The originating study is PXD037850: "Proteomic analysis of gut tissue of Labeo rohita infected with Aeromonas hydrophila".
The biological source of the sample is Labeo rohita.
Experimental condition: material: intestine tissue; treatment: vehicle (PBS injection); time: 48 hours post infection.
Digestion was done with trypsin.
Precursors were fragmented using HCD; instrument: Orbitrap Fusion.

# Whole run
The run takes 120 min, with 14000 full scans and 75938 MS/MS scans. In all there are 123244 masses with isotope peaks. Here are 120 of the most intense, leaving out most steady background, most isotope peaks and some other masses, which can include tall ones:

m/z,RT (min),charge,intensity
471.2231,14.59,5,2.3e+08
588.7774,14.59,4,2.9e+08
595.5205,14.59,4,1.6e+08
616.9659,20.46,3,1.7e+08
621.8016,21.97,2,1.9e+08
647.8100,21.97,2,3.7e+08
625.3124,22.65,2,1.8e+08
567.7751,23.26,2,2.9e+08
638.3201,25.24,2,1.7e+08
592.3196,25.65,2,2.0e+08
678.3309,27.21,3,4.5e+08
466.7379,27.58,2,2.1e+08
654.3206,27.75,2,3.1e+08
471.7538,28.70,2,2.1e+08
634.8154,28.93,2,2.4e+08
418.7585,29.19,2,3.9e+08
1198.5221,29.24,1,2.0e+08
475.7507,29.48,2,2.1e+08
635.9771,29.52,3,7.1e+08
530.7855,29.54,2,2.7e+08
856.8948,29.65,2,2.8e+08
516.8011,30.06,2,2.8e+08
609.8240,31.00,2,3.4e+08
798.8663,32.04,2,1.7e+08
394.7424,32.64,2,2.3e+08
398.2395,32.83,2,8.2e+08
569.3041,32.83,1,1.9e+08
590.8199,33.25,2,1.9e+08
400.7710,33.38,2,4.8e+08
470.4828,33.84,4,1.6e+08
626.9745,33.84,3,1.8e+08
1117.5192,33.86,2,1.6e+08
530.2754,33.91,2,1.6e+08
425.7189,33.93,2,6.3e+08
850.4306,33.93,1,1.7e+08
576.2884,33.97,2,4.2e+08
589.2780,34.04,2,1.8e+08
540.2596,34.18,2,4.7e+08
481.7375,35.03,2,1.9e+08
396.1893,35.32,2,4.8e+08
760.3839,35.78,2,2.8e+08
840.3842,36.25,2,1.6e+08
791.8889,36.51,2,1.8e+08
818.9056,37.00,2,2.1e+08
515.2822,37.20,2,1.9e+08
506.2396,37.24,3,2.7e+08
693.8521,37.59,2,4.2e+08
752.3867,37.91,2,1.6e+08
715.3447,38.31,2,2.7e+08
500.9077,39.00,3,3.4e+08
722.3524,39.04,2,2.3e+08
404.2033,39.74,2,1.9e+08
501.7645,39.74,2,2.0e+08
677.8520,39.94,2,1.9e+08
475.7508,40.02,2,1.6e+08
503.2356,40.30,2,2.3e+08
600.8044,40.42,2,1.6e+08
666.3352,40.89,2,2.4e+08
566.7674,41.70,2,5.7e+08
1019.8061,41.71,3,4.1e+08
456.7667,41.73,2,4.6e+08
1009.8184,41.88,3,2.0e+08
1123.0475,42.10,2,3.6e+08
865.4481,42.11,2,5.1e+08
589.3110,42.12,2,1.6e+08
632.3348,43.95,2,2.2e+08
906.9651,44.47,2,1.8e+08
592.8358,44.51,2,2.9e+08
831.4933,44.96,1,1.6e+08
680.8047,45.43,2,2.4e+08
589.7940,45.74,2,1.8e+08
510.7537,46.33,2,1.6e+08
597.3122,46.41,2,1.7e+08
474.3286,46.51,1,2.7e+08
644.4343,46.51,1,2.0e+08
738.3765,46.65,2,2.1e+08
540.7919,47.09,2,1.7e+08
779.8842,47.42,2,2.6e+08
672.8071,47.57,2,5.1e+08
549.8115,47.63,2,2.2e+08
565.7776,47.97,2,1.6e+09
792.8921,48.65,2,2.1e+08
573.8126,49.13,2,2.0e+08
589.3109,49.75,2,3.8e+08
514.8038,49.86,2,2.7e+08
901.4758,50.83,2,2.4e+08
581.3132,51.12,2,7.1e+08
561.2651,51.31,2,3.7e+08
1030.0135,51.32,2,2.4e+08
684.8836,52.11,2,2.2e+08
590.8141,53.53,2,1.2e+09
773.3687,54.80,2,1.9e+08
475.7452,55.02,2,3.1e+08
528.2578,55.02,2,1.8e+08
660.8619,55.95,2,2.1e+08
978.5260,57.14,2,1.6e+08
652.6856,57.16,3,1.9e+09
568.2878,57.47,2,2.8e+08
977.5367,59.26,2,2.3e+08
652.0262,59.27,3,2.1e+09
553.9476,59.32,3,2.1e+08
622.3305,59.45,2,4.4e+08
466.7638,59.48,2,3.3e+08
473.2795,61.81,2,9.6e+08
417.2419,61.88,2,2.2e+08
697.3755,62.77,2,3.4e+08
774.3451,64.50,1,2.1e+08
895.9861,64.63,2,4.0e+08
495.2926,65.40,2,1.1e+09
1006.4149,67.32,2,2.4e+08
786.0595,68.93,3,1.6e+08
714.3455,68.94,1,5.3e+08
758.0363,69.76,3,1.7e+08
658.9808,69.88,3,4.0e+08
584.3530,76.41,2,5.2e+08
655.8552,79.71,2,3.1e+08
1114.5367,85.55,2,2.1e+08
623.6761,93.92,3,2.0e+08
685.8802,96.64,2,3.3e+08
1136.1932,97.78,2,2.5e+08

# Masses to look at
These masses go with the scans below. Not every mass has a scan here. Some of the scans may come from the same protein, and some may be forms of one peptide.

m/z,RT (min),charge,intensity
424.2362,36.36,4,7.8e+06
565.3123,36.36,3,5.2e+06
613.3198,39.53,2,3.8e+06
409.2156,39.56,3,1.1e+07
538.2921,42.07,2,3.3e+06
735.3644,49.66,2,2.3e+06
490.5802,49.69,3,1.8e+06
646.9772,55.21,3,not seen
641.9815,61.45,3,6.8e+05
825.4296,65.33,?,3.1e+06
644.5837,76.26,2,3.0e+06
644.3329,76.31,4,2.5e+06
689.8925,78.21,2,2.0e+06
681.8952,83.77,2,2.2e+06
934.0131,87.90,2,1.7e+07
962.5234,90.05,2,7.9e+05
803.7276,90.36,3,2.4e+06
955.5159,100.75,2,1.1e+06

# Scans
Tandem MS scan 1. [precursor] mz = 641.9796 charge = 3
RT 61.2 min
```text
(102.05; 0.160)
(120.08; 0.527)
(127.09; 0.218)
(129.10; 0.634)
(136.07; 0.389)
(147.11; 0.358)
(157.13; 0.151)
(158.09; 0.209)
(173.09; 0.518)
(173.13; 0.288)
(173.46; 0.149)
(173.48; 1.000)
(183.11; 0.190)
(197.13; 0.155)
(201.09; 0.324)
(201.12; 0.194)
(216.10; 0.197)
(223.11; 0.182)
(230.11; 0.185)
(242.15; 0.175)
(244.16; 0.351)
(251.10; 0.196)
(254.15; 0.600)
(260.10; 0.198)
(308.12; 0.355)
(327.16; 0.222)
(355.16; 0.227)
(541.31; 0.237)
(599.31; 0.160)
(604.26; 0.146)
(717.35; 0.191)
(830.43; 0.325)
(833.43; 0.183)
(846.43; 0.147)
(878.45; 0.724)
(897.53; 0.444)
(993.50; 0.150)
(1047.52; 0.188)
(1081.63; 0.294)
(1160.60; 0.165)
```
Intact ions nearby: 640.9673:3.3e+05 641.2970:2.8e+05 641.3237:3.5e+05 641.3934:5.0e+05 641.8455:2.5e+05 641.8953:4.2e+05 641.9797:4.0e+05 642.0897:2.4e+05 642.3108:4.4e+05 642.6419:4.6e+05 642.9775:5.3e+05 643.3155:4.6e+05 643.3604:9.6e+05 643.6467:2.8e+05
Proposed peptides:
1. EGSVMMQIDVDTDKGGLK selected as M+1: 0.60
From: Methanethiol oxidase (H4Q32_017369, A0ABQ8LWP1), if the peptide is right
Peak assignments: a1 = 102.05; y1-H2O = 129.10; y1 = 147.11; b4-H2O = 355.16; y8 = 833.43; y10 = 1047.52; y11 = 1160.60

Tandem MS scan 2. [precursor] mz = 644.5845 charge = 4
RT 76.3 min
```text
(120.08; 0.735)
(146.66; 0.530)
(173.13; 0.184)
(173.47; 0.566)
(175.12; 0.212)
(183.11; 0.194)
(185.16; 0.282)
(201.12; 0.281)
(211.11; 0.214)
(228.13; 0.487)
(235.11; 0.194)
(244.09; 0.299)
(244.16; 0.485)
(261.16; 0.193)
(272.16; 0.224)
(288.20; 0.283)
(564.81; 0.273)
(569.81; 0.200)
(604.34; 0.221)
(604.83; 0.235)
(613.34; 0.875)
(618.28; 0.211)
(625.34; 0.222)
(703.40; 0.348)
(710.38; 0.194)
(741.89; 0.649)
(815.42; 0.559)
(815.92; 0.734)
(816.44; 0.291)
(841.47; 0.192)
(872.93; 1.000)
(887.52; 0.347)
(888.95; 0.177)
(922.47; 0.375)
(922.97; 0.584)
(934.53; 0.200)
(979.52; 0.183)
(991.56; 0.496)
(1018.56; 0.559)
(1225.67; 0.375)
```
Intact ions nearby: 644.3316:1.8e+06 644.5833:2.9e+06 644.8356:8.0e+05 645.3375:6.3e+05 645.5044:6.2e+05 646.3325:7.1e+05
Proposed peptides:
1. LNENFLVDFGAEPHGPVLAHEIR selected as M+1: 0.99
From: Methanethiol oxidase (H4Q32_017369, A0ABQ8LWP1)
Peak assignments: immonium F = 120.08; y1 = 175.12; b2-NH3 = 211.11; b2 = 228.13; NE internal = 244.09; FL internal = 261.16; y2 = 288.20; y10++ = 564.81; y11-H2O++ = 604.34; y11-NH3++ = 604.83; y11++ = 613.34; b5 = 618.28; y5 = 625.34; y14++ = 741.89; y15++ = 815.42; y15++ iso1 = 815.92; y16++ = 872.93; y17++ = 922.47; y17++ iso1 = 922.97; y8 = 934.53; y9 = 991.56; y11 = 1225.67

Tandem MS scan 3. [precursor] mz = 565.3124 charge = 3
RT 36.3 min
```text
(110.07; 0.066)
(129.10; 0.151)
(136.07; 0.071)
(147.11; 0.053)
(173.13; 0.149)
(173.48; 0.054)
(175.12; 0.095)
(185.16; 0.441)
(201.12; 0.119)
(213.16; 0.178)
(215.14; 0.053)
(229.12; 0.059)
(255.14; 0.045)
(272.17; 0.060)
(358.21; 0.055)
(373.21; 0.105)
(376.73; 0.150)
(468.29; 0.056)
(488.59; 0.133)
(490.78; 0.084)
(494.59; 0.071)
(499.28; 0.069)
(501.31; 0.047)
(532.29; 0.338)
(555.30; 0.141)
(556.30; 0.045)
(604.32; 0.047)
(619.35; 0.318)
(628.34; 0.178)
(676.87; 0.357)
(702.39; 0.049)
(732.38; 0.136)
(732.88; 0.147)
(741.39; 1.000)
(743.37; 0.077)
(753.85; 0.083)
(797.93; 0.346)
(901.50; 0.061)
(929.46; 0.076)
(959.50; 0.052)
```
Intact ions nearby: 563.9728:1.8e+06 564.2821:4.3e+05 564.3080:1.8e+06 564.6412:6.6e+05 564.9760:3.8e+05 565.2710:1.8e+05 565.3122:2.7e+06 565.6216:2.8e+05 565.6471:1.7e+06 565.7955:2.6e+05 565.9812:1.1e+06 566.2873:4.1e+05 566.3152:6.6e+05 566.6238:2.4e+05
Proposed peptides:
1. VLEDKELDRQPVPR: 0.99
From: Methanethiol oxidase (H4Q32_017369, A0ABQ8LWP1)
Peak assignments: y1 = 175.12; a2 = 185.16; LD-CO internal = 201.12; b2 = 213.16; LD internal = 229.12; y2-NH3 = 255.14; y2 = 272.17; y6++ = 376.73; y4 = 468.29; y8++ = 490.78; y12+++ = 494.59; y13+++ = 532.29; y9++ = 555.30; y10++ = 619.35; y11++ = 676.87; y12-H2O++ = 732.38; y12-H2O++ iso1 = 732.88; y12++ = 741.39; y13++ = 797.93

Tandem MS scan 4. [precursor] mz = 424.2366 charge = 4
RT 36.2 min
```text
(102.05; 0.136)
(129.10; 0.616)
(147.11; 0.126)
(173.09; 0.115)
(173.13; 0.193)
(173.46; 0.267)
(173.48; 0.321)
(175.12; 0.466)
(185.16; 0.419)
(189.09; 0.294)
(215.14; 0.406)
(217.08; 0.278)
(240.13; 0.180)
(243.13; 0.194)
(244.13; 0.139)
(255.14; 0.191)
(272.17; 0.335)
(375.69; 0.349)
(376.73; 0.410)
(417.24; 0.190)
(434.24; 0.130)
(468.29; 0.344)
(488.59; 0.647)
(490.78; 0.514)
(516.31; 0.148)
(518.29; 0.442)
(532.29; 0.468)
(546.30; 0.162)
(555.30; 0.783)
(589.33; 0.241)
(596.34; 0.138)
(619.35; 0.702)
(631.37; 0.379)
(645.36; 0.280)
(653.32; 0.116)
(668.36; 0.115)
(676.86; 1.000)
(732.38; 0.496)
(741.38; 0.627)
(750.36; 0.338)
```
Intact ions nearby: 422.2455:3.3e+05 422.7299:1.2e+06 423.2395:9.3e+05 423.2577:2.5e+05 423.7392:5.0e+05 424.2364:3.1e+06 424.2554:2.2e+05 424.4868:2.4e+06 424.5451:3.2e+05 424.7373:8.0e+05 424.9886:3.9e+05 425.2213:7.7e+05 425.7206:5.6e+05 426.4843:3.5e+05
The same neutral mass as scan 3, in a different charge state and at about the same time. The peaks in common include that scan's y4, y6++, y8++, y9++, y10++, y11++, y12++ and y13+++.
Proposed peptides:
1. VLEDKELDRQPVPR: 0.99
From: Methanethiol oxidase (H4Q32_017369, A0ABQ8LWP1)
Peak assignments: immonium E = 102.05; y1 = 175.12; a2 = 185.16; LE-CO internal = 215.14; LE internal = 243.13; DK internal = 244.13; y2-NH3 = 255.14; y2 = 272.17; y6++ = 376.73; y7++ = 434.24; y4 = 468.29; y8++ = 490.78; y13+++ = 532.29; y9-H2O++ = 546.30; y9++ = 555.30; y5 = 596.34; y10++ = 619.35; y11++ = 676.86; y12-H2O++ = 732.38; y12++ = 741.38

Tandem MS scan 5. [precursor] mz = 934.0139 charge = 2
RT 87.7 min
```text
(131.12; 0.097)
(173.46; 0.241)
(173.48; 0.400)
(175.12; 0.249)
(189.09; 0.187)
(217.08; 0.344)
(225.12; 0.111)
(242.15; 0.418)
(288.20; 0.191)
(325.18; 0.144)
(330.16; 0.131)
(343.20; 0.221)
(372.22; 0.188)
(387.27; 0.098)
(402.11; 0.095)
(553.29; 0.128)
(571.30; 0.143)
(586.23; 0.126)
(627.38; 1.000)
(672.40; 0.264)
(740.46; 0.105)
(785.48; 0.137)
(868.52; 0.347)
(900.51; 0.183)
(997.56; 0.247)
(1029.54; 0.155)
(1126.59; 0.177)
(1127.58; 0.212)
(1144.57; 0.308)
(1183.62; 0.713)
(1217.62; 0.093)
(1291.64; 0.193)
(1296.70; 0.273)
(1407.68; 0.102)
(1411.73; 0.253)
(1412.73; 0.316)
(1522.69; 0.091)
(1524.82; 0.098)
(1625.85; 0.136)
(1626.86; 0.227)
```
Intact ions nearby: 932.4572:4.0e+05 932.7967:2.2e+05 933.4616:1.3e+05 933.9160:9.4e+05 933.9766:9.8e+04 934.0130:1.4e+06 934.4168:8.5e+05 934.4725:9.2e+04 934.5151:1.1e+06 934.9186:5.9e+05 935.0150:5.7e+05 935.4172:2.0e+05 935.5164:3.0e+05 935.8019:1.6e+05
Proposed peptides:
1. IQTLDLGEEGAIPLEIR: 0.99
From: Methanethiol oxidase (H4Q32_017369, A0ABQ8LWP1)
Peak assignments: y1 = 175.12; b2-NH3 = 225.12; b2 = 242.15; y2 = 288.20; b3-H2O = 325.18; TLD internal = 330.16; b3 = 343.20; b5-H2O = 553.29; b5 = 571.30; y5 = 627.38; y6 = 740.46; y8 = 868.52; y9 = 997.56; y10 = 1126.59; y11 = 1183.62; y12 = 1296.70; y13 = 1411.73; y13 iso1 = 1412.73; y14 = 1524.82; y15 = 1625.85; y15 iso1 = 1626.86

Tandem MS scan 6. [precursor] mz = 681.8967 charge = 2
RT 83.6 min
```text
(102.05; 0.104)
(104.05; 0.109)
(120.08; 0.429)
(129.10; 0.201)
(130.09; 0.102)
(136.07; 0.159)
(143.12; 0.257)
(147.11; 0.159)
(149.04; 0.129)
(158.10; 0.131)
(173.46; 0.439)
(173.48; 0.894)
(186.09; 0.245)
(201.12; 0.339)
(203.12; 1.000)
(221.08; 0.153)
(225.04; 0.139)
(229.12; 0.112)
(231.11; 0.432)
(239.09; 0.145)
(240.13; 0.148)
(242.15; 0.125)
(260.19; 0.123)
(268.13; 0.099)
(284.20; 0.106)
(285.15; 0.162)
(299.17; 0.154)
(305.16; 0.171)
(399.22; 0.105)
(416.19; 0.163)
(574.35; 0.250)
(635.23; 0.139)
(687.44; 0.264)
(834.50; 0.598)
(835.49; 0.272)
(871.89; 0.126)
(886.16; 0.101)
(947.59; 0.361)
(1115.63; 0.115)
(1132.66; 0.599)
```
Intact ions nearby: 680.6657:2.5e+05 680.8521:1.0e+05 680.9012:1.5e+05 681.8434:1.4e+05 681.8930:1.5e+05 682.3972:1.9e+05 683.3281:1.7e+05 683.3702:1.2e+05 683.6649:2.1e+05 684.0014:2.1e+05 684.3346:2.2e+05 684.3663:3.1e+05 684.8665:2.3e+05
Proposed peptides:
1. MVGQIFLGGSILK: 0.99
From: Methanethiol oxidase (H4Q32_017369, A0ABQ8LWP1)
Peak assignments: immonium M = 104.05; immonium F = 120.08; y1-H2O = 129.10; y1-NH3 = 130.09; y1 = 147.11; GQ internal = 186.09; SI internal = 201.12; a2 = 203.12; b2 = 231.11; QI internal = 242.15; y2 = 260.19; VGQ internal = 285.15; GQI internal = 299.17; b4 = 416.19; y6 = 574.35; y7 = 687.44; y8 = 834.50; y9 = 947.59; y11-NH3 = 1115.63; y11 = 1132.66

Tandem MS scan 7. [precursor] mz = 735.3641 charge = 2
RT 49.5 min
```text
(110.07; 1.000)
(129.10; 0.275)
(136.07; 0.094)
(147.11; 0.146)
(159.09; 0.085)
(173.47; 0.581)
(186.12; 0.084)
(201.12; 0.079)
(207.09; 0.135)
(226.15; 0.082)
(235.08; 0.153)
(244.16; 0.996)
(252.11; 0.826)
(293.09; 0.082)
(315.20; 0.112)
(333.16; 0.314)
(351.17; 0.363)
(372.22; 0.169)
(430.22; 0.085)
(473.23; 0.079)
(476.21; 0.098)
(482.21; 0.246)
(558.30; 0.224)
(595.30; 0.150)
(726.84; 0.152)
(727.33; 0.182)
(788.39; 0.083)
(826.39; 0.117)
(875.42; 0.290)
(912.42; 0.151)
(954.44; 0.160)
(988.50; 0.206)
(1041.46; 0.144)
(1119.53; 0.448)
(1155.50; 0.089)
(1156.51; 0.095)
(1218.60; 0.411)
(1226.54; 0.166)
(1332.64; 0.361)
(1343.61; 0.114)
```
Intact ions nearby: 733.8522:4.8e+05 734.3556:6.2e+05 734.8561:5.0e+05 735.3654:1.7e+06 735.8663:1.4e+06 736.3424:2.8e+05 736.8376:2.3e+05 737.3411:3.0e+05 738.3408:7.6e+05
Proposed peptides:
1. HNVMISTEWGAPK: 0.99
From: Methanethiol oxidase (H4Q32_017369, A0ABQ8LWP1)
Peak assignments: immonium H = 110.07; y1-H2O = 129.10; y1 = 147.11; immonium W = 159.09; IS internal = 201.12; y2-H2O = 226.15; b2-NH3 = 235.08; y2 = 244.16; b2 = 252.11; y3 = 315.20; b3-H2O = 333.16; b3 = 351.17; y4 = 372.22; b4 = 482.21; y5 = 558.30; b5 = 595.30; precursor-NH3++ = 726.84; y7 = 788.39; y8 = 875.42; b8 = 912.42; y9 = 988.50; y10 = 1119.53; b10 = 1155.50; b10 iso1 = 1156.51; y11 = 1218.60; b11 = 1226.54; y12 = 1332.64

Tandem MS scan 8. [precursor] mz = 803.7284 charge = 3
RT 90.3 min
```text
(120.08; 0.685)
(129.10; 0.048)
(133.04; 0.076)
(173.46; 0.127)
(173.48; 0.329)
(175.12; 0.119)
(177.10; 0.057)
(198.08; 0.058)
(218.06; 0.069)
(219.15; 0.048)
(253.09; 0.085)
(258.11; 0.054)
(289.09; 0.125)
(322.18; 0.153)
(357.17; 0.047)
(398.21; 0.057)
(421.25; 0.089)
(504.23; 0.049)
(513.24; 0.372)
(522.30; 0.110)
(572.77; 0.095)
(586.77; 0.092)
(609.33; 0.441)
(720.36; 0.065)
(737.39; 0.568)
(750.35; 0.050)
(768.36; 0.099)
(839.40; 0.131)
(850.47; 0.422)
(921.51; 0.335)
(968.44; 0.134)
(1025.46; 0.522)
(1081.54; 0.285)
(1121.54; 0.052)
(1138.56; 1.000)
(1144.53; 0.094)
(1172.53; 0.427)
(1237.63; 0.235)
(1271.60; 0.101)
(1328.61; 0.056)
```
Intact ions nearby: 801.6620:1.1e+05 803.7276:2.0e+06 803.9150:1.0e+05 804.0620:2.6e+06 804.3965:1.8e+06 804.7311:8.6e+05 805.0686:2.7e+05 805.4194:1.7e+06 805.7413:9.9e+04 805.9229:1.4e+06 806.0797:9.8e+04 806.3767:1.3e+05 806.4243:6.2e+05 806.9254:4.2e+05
Proposed peptides:
1. FLHDPSAAEGFVGC[+57.0215]ALQSTVFR: 0.99
From: Methanethiol oxidase (H4Q32_017369, A0ABQ8LWP1)
Peak assignments: immonium F = 120.08; immonium C(cam) = 133.04; y1 = 175.12; GC[+57.0215] internal = 218.06; HD internal = 253.09; AEG internal = 258.11; GC[+57.0215]A internal = 289.09; y2 = 322.18; b3 = 398.21; y3 = 421.25; b10-H2O++ = 504.23; b4 = 513.24; y4 = 522.30; b11++ = 586.77; y5 = 609.33; y6-NH3 = 720.36; y6 = 737.39; b7-H2O = 750.35; b7 = 768.36; b8 = 839.40; y7 = 850.47; y8 = 921.51; b9 = 968.44; b10 = 1025.46; y9 = 1081.54; y10 = 1138.56; a11 = 1144.53; b11 = 1172.53; y11 = 1237.63; b12 = 1271.60; b13 = 1328.61

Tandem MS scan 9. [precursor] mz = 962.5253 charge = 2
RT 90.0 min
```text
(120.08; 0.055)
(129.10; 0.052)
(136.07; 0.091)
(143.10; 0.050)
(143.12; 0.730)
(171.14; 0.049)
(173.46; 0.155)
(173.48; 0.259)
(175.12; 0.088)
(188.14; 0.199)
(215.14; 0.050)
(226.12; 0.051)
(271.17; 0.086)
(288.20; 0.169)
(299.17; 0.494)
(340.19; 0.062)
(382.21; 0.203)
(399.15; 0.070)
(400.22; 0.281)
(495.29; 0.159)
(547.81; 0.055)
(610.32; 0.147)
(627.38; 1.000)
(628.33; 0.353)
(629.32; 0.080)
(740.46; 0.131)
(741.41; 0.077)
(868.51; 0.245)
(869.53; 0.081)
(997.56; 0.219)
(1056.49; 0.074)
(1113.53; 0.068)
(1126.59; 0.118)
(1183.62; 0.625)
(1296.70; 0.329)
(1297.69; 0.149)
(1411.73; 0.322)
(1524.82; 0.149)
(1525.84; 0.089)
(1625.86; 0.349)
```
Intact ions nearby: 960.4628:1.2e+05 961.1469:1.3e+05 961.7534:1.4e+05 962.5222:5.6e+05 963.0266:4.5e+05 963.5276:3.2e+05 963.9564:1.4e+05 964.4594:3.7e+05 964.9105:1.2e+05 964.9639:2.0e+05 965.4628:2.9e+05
Against scan 5, this peptide measures about 57.02 Da heavier. The peaks in common include scan 5's y8, y9, y10, y11, y12, y13, y14 and y15. Shifted by that mass: scan 5's b2 to 299.17, b3 to 400.22, b5 to 628.33.
Proposed peptides:
1. [+57.0215]-IQTLDLGEEGAIPLEIR: 0.70
From: Methanethiol oxidase (H4Q32_017369, A0ABQ8LWP1), if the peptide is right
Peak assignments: a1 = 143.12; y1 = 175.12; TL internal = 215.14; a2 = 271.17; y2 = 288.20; b2 = 299.17; PLE internal = 340.19; b3-H2O = 382.21; b3 = 400.22; b4-H2O = 495.29; b5-H2O = 610.32; y5 = 627.38; b5 = 628.33; y6 = 740.46; b6 = 741.41; y8 = 868.51; y9 = 997.56; b10 = 1113.53; y10 = 1126.59; y11 = 1183.62; y12 = 1296.70; y13 = 1411.73; y14 = 1524.82; y15 = 1625.86

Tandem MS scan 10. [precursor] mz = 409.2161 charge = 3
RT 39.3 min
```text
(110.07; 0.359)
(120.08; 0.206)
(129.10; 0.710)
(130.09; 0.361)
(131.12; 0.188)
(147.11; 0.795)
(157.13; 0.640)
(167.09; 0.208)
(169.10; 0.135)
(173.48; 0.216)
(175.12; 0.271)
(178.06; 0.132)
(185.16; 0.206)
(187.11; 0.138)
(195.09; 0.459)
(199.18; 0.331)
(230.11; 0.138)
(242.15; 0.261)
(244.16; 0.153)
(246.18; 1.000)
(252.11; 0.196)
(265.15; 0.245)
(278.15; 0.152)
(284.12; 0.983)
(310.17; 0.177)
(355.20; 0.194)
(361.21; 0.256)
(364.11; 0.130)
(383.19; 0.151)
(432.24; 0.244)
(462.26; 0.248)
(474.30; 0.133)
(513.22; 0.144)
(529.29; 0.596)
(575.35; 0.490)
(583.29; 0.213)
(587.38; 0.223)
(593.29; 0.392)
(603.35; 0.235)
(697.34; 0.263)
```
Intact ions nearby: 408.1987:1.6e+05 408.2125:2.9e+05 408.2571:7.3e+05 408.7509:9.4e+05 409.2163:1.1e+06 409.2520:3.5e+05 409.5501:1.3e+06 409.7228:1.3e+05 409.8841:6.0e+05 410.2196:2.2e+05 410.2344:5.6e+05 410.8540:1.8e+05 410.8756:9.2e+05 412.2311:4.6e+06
Proposed peptides:
1. ALGHGFNPADVK: 0.99
From: Methanethiol oxidase (H4Q32_017369, A0ABQ8LWP1)
Peak assignments: immonium H = 110.07; immonium F = 120.08; y1-H2O = 129.10; y1-NH3 = 130.09; y1 = 147.11; a2 = 157.13; GH-CO internal = 167.09; PA internal = 169.10; GH internal = 195.09; b3 = 242.15; y2 = 246.18; GHG internal = 252.11; y5++ = 265.15; PAD internal = 284.12; y3 = 361.21; PADV internal = 383.19; y4 = 432.24; y5 = 529.29; b6 = 583.29; b7 = 697.34

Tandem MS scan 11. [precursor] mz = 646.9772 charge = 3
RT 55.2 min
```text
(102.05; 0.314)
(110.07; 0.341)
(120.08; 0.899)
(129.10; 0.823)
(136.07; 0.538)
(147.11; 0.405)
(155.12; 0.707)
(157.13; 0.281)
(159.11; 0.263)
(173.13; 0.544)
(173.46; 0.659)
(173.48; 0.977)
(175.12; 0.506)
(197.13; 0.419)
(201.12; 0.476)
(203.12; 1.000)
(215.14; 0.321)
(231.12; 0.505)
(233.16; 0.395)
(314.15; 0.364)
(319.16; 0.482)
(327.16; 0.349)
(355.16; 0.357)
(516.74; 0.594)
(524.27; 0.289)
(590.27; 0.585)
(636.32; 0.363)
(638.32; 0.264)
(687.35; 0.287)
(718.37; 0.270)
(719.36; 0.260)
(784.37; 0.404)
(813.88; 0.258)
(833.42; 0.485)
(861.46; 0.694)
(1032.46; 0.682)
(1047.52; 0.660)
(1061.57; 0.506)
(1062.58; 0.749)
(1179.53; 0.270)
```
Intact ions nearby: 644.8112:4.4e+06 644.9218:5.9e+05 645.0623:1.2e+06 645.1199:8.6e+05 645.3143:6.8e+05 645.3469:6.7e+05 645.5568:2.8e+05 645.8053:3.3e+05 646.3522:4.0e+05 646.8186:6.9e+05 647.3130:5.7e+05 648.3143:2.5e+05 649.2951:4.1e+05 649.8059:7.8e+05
Proposed peptides:
1. EGSVM[+15.9949]MQIDVDTDKGGLK: 0.30
2. EGSVMM[+15.9949]QIDVDTDKGGLK: 0.30
The peaks do not settle the modification site.
From: Methanethiol oxidase (H4Q32_017369, A0ABQ8LWP1), if the peptide is right
Peak assignments, assuming the first: a1 = 102.05; y1-H2O = 129.10; y1 = 147.11; y3++ = 159.11; b4-H2O = 355.16; y10++ = 524.27; y12-NH3++ = 636.32; y8 = 833.42; y10 = 1047.52

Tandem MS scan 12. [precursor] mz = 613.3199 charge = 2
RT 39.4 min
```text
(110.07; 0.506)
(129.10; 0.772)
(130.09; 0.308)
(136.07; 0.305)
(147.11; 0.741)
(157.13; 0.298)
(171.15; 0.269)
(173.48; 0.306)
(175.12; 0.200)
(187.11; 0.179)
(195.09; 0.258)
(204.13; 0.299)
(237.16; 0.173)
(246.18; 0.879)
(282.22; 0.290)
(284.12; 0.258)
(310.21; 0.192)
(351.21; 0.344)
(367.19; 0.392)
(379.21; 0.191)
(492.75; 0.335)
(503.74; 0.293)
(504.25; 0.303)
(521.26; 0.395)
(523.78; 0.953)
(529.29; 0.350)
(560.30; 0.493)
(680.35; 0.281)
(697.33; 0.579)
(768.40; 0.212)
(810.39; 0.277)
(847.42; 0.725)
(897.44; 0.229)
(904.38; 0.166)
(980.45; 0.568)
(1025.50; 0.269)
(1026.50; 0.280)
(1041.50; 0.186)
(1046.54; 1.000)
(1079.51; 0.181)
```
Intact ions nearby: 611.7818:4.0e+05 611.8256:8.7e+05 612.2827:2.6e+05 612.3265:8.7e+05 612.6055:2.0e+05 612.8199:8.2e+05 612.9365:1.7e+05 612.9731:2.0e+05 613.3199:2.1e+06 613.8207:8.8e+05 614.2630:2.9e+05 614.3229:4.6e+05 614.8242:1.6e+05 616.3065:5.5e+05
The same neutral mass as scan 10, at another charge and at about the same time. Recurring here: that scan's b7, y1, y2 and y5.
Proposed peptides:
1. ALGHGFNPADVK: 0.99
From: Methanethiol oxidase (H4Q32_017369, A0ABQ8LWP1)
Peak assignments: immonium H = 110.07; y1-H2O = 129.10; y1-NH3 = 130.09; y1 = 147.11; a2 = 157.13; GH internal = 195.09; y2 = 246.18; PAD internal = 284.12; a4 = 351.21; b4 = 379.21; y9++ = 492.75; y10++ = 521.26; y5 = 529.29; b7 = 697.33; y8 = 847.42; b10 = 980.45; y10 = 1041.50; b11 = 1079.51

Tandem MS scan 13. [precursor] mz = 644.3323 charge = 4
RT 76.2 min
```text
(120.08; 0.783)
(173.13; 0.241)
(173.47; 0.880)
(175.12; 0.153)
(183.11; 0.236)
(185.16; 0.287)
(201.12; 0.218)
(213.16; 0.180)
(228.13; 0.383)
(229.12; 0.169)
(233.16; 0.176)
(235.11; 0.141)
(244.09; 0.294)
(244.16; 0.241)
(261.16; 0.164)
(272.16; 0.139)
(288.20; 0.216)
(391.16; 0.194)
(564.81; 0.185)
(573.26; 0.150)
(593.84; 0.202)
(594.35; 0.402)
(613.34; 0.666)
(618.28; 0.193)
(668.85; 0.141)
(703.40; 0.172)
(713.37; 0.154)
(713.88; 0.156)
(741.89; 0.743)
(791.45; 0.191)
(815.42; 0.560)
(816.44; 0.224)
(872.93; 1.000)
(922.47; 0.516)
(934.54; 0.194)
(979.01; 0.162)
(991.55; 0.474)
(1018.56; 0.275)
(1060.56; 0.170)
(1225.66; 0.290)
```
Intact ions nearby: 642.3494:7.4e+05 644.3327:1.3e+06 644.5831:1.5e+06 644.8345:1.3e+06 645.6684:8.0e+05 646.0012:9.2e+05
Proposed peptides:
1. LNENFLVDFGAEPHGPVLAHEIR: 0.99
From: Methanethiol oxidase (H4Q32_017369, A0ABQ8LWP1)
Peak assignments: immonium F = 120.08; y1 = 175.12; LV-CO internal = 185.16; LV internal = 213.16; b2 = 228.13; FL-CO internal = 233.16; NE internal = 244.09; FL internal = 261.16; y2 = 288.20; ENF internal = 391.16; y10++ = 564.81; y11++ = 613.34; b5 = 618.28; y12-H2O++ = 668.85; y13++ = 713.37; y13++ iso1 = 713.88; y14++ = 741.89; y15++ = 815.42; y16++ = 872.93; y17++ = 922.47; y8 = 934.54; y18++ = 979.01; y9 = 991.55; y11 = 1225.66

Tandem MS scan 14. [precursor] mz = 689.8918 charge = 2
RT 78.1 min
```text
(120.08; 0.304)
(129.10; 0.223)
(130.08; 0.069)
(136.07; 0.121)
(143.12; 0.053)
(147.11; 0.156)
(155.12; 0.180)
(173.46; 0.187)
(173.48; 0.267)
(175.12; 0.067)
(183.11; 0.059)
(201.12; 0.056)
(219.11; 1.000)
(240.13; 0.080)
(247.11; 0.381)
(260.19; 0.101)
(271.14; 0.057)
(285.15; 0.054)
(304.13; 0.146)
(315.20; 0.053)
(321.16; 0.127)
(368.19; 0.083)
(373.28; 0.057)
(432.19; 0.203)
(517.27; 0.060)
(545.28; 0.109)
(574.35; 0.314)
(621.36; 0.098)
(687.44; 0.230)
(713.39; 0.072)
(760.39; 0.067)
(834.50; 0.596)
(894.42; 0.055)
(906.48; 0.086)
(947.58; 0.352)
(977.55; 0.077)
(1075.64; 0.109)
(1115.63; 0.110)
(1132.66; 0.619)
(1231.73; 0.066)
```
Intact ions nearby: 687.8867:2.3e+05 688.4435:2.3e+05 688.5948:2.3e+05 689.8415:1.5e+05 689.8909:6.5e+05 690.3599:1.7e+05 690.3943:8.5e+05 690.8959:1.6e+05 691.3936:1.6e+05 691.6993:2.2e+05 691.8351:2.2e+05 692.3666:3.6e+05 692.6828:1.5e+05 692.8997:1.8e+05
Compared with scan 6, the neutral mass is about 15.99 Da heavier. The peaks in common include that scan's y1, y2, y6, y7, y8, y9 and y11. Shifted by that mass: that scan's b2 to 247.11, b4 to 432.19.
Proposed peptides:
1. M[+15.9949]VGQIFLGGSILK: 0.99
From: Methanethiol oxidase (H4Q32_017369, A0ABQ8LWP1)
Peak assignments: immonium F = 120.08; y1-H2O = 129.10; y1-NH3 = 130.08; y1 = 147.11; b2-CH4SO = 183.11; SI internal = 201.12; a2 = 219.11; b3-CH4SO = 240.13; b2 = 247.11; y2 = 260.19; VGQ internal = 285.15; b3 = 304.13; b4-CH4SO = 368.19; y3 = 373.28; b4 = 432.19; b5 = 545.28; y6 = 574.35; y7 = 687.44; y8 = 834.50; y9 = 947.58; y10 = 1075.64; y11-NH3 = 1115.63; y11 = 1132.66; y12 = 1231.73

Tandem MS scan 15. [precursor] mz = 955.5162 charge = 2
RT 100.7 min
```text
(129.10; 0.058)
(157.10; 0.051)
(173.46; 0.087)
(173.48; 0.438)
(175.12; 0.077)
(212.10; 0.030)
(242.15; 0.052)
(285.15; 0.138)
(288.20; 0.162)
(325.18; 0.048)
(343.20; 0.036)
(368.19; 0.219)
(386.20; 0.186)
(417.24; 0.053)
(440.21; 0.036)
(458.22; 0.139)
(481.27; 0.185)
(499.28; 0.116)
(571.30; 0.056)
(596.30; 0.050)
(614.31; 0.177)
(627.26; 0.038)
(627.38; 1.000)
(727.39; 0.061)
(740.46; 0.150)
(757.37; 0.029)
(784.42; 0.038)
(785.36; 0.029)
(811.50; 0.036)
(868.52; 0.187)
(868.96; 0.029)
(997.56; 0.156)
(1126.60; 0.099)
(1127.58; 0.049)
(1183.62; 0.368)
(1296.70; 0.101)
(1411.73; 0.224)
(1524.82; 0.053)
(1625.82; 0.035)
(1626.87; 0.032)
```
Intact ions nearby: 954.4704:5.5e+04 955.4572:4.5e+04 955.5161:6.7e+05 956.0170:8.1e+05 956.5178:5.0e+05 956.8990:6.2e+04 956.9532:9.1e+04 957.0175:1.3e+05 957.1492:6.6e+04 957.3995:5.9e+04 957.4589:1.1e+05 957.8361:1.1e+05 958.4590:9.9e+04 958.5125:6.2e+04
Compared with scan 5, the neutral mass is about 43.00 Da heavier. Recurring here: that scan's y6, y8, y9, y10, y11, y12, y13 and y14. Shifted by that mass: scan 5's b2 to 285.15, b3 to 386.20, b5 to 614.31.
Proposed peptides:
1. [+43.0058]-IQTLDLGEEGAIPLEIR: 0.90
From: Methanethiol oxidase (H4Q32_017369, A0ABQ8LWP1)
Peak assignments: a1 = 129.10; b1 = 157.10; y1 = 175.12; GAI internal = 242.15; b2 = 285.15; y2 = 288.20; QTL-H2O internal = 325.18; QTL internal = 343.20; b3-H2O = 368.19; b3 = 386.20; y3 = 417.24; QTLD internal = 458.22; b4-H2O = 481.27; b4 = 499.28; b5-H2O = 596.30; b5 = 614.31; y5 = 627.38; b6 = 727.39; y6 = 740.46; b7 = 784.42; y7 = 811.50; y8 = 868.52; y16-NH3++ = 868.96; y9 = 997.56; y10 = 1126.60; y11 = 1183.62; y12 = 1296.70; y13 = 1411.73; y14 = 1524.82

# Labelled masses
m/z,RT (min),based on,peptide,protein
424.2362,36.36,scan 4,VLEDKELDRQPVPR,Methanethiol oxidase (A0ABQ8LWP1)
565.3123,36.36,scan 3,VLEDKELDRQPVPR,Methanethiol oxidase (A0ABQ8LWP1)
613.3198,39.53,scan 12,ALGHGFNPADVK,Methanethiol oxidase (A0ABQ8LWP1)
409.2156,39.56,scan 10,ALGHGFNPADVK,Methanethiol oxidase (A0ABQ8LWP1)
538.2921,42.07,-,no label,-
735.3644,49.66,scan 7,HNVMISTEWGAPK,Methanethiol oxidase (A0ABQ8LWP1)
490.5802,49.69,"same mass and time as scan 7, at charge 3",HNVMISTEWGAPK,Methanethiol oxidase (A0ABQ8LWP1)
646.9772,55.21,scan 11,EGSVM[+15.9949]MQIDVDTDKGGLK (only a guess),"Methanethiol oxidase (A0ABQ8LWP1), if the peptide is right"
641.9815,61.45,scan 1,EGSVMMQIDVDTDKGGLK selected as M+1 (uncertain),"Methanethiol oxidase (A0ABQ8LWP1), if the peptide is right"
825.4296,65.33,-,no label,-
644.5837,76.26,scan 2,LNENFLVDFGAEPHGPVLAHEIR selected as M+1,Methanethiol oxidase (A0ABQ8LWP1)
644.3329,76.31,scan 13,LNENFLVDFGAEPHGPVLAHEIR,Methanethiol oxidase (A0ABQ8LWP1)
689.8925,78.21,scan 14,M[+15.9949]VGQIFLGGSILK,Methanethiol oxidase (A0ABQ8LWP1)
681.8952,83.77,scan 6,MVGQIFLGGSILK,Methanethiol oxidase (A0ABQ8LWP1)
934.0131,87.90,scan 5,IQTLDLGEEGAIPLEIR,Methanethiol oxidase (A0ABQ8LWP1)
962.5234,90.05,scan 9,[+57.0215]-IQTLDLGEEGAIPLEIR (uncertain),"Methanethiol oxidase (A0ABQ8LWP1), if the peptide is right"
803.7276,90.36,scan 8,FLHDPSAAEGFVGC[+57.0215]ALQSTVFR,Methanethiol oxidase (A0ABQ8LWP1)
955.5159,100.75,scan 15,[+43.0058]-IQTLDLGEEGAIPLEIR,Methanethiol oxidase (A0ABQ8LWP1)

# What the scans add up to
- Scans 2, 3, 4, 5, 6, 7, 8, 10, 12, 13, 14 and 15: 7 peptides of Methanethiol oxidase (H4Q32_017369, A0ABQ8LWP1). These scans cover residues 184-208, 227-265, 309-321, 327-340 and 402-424 of its 436 residues. Scans 1, 9 and 11 may belong here too.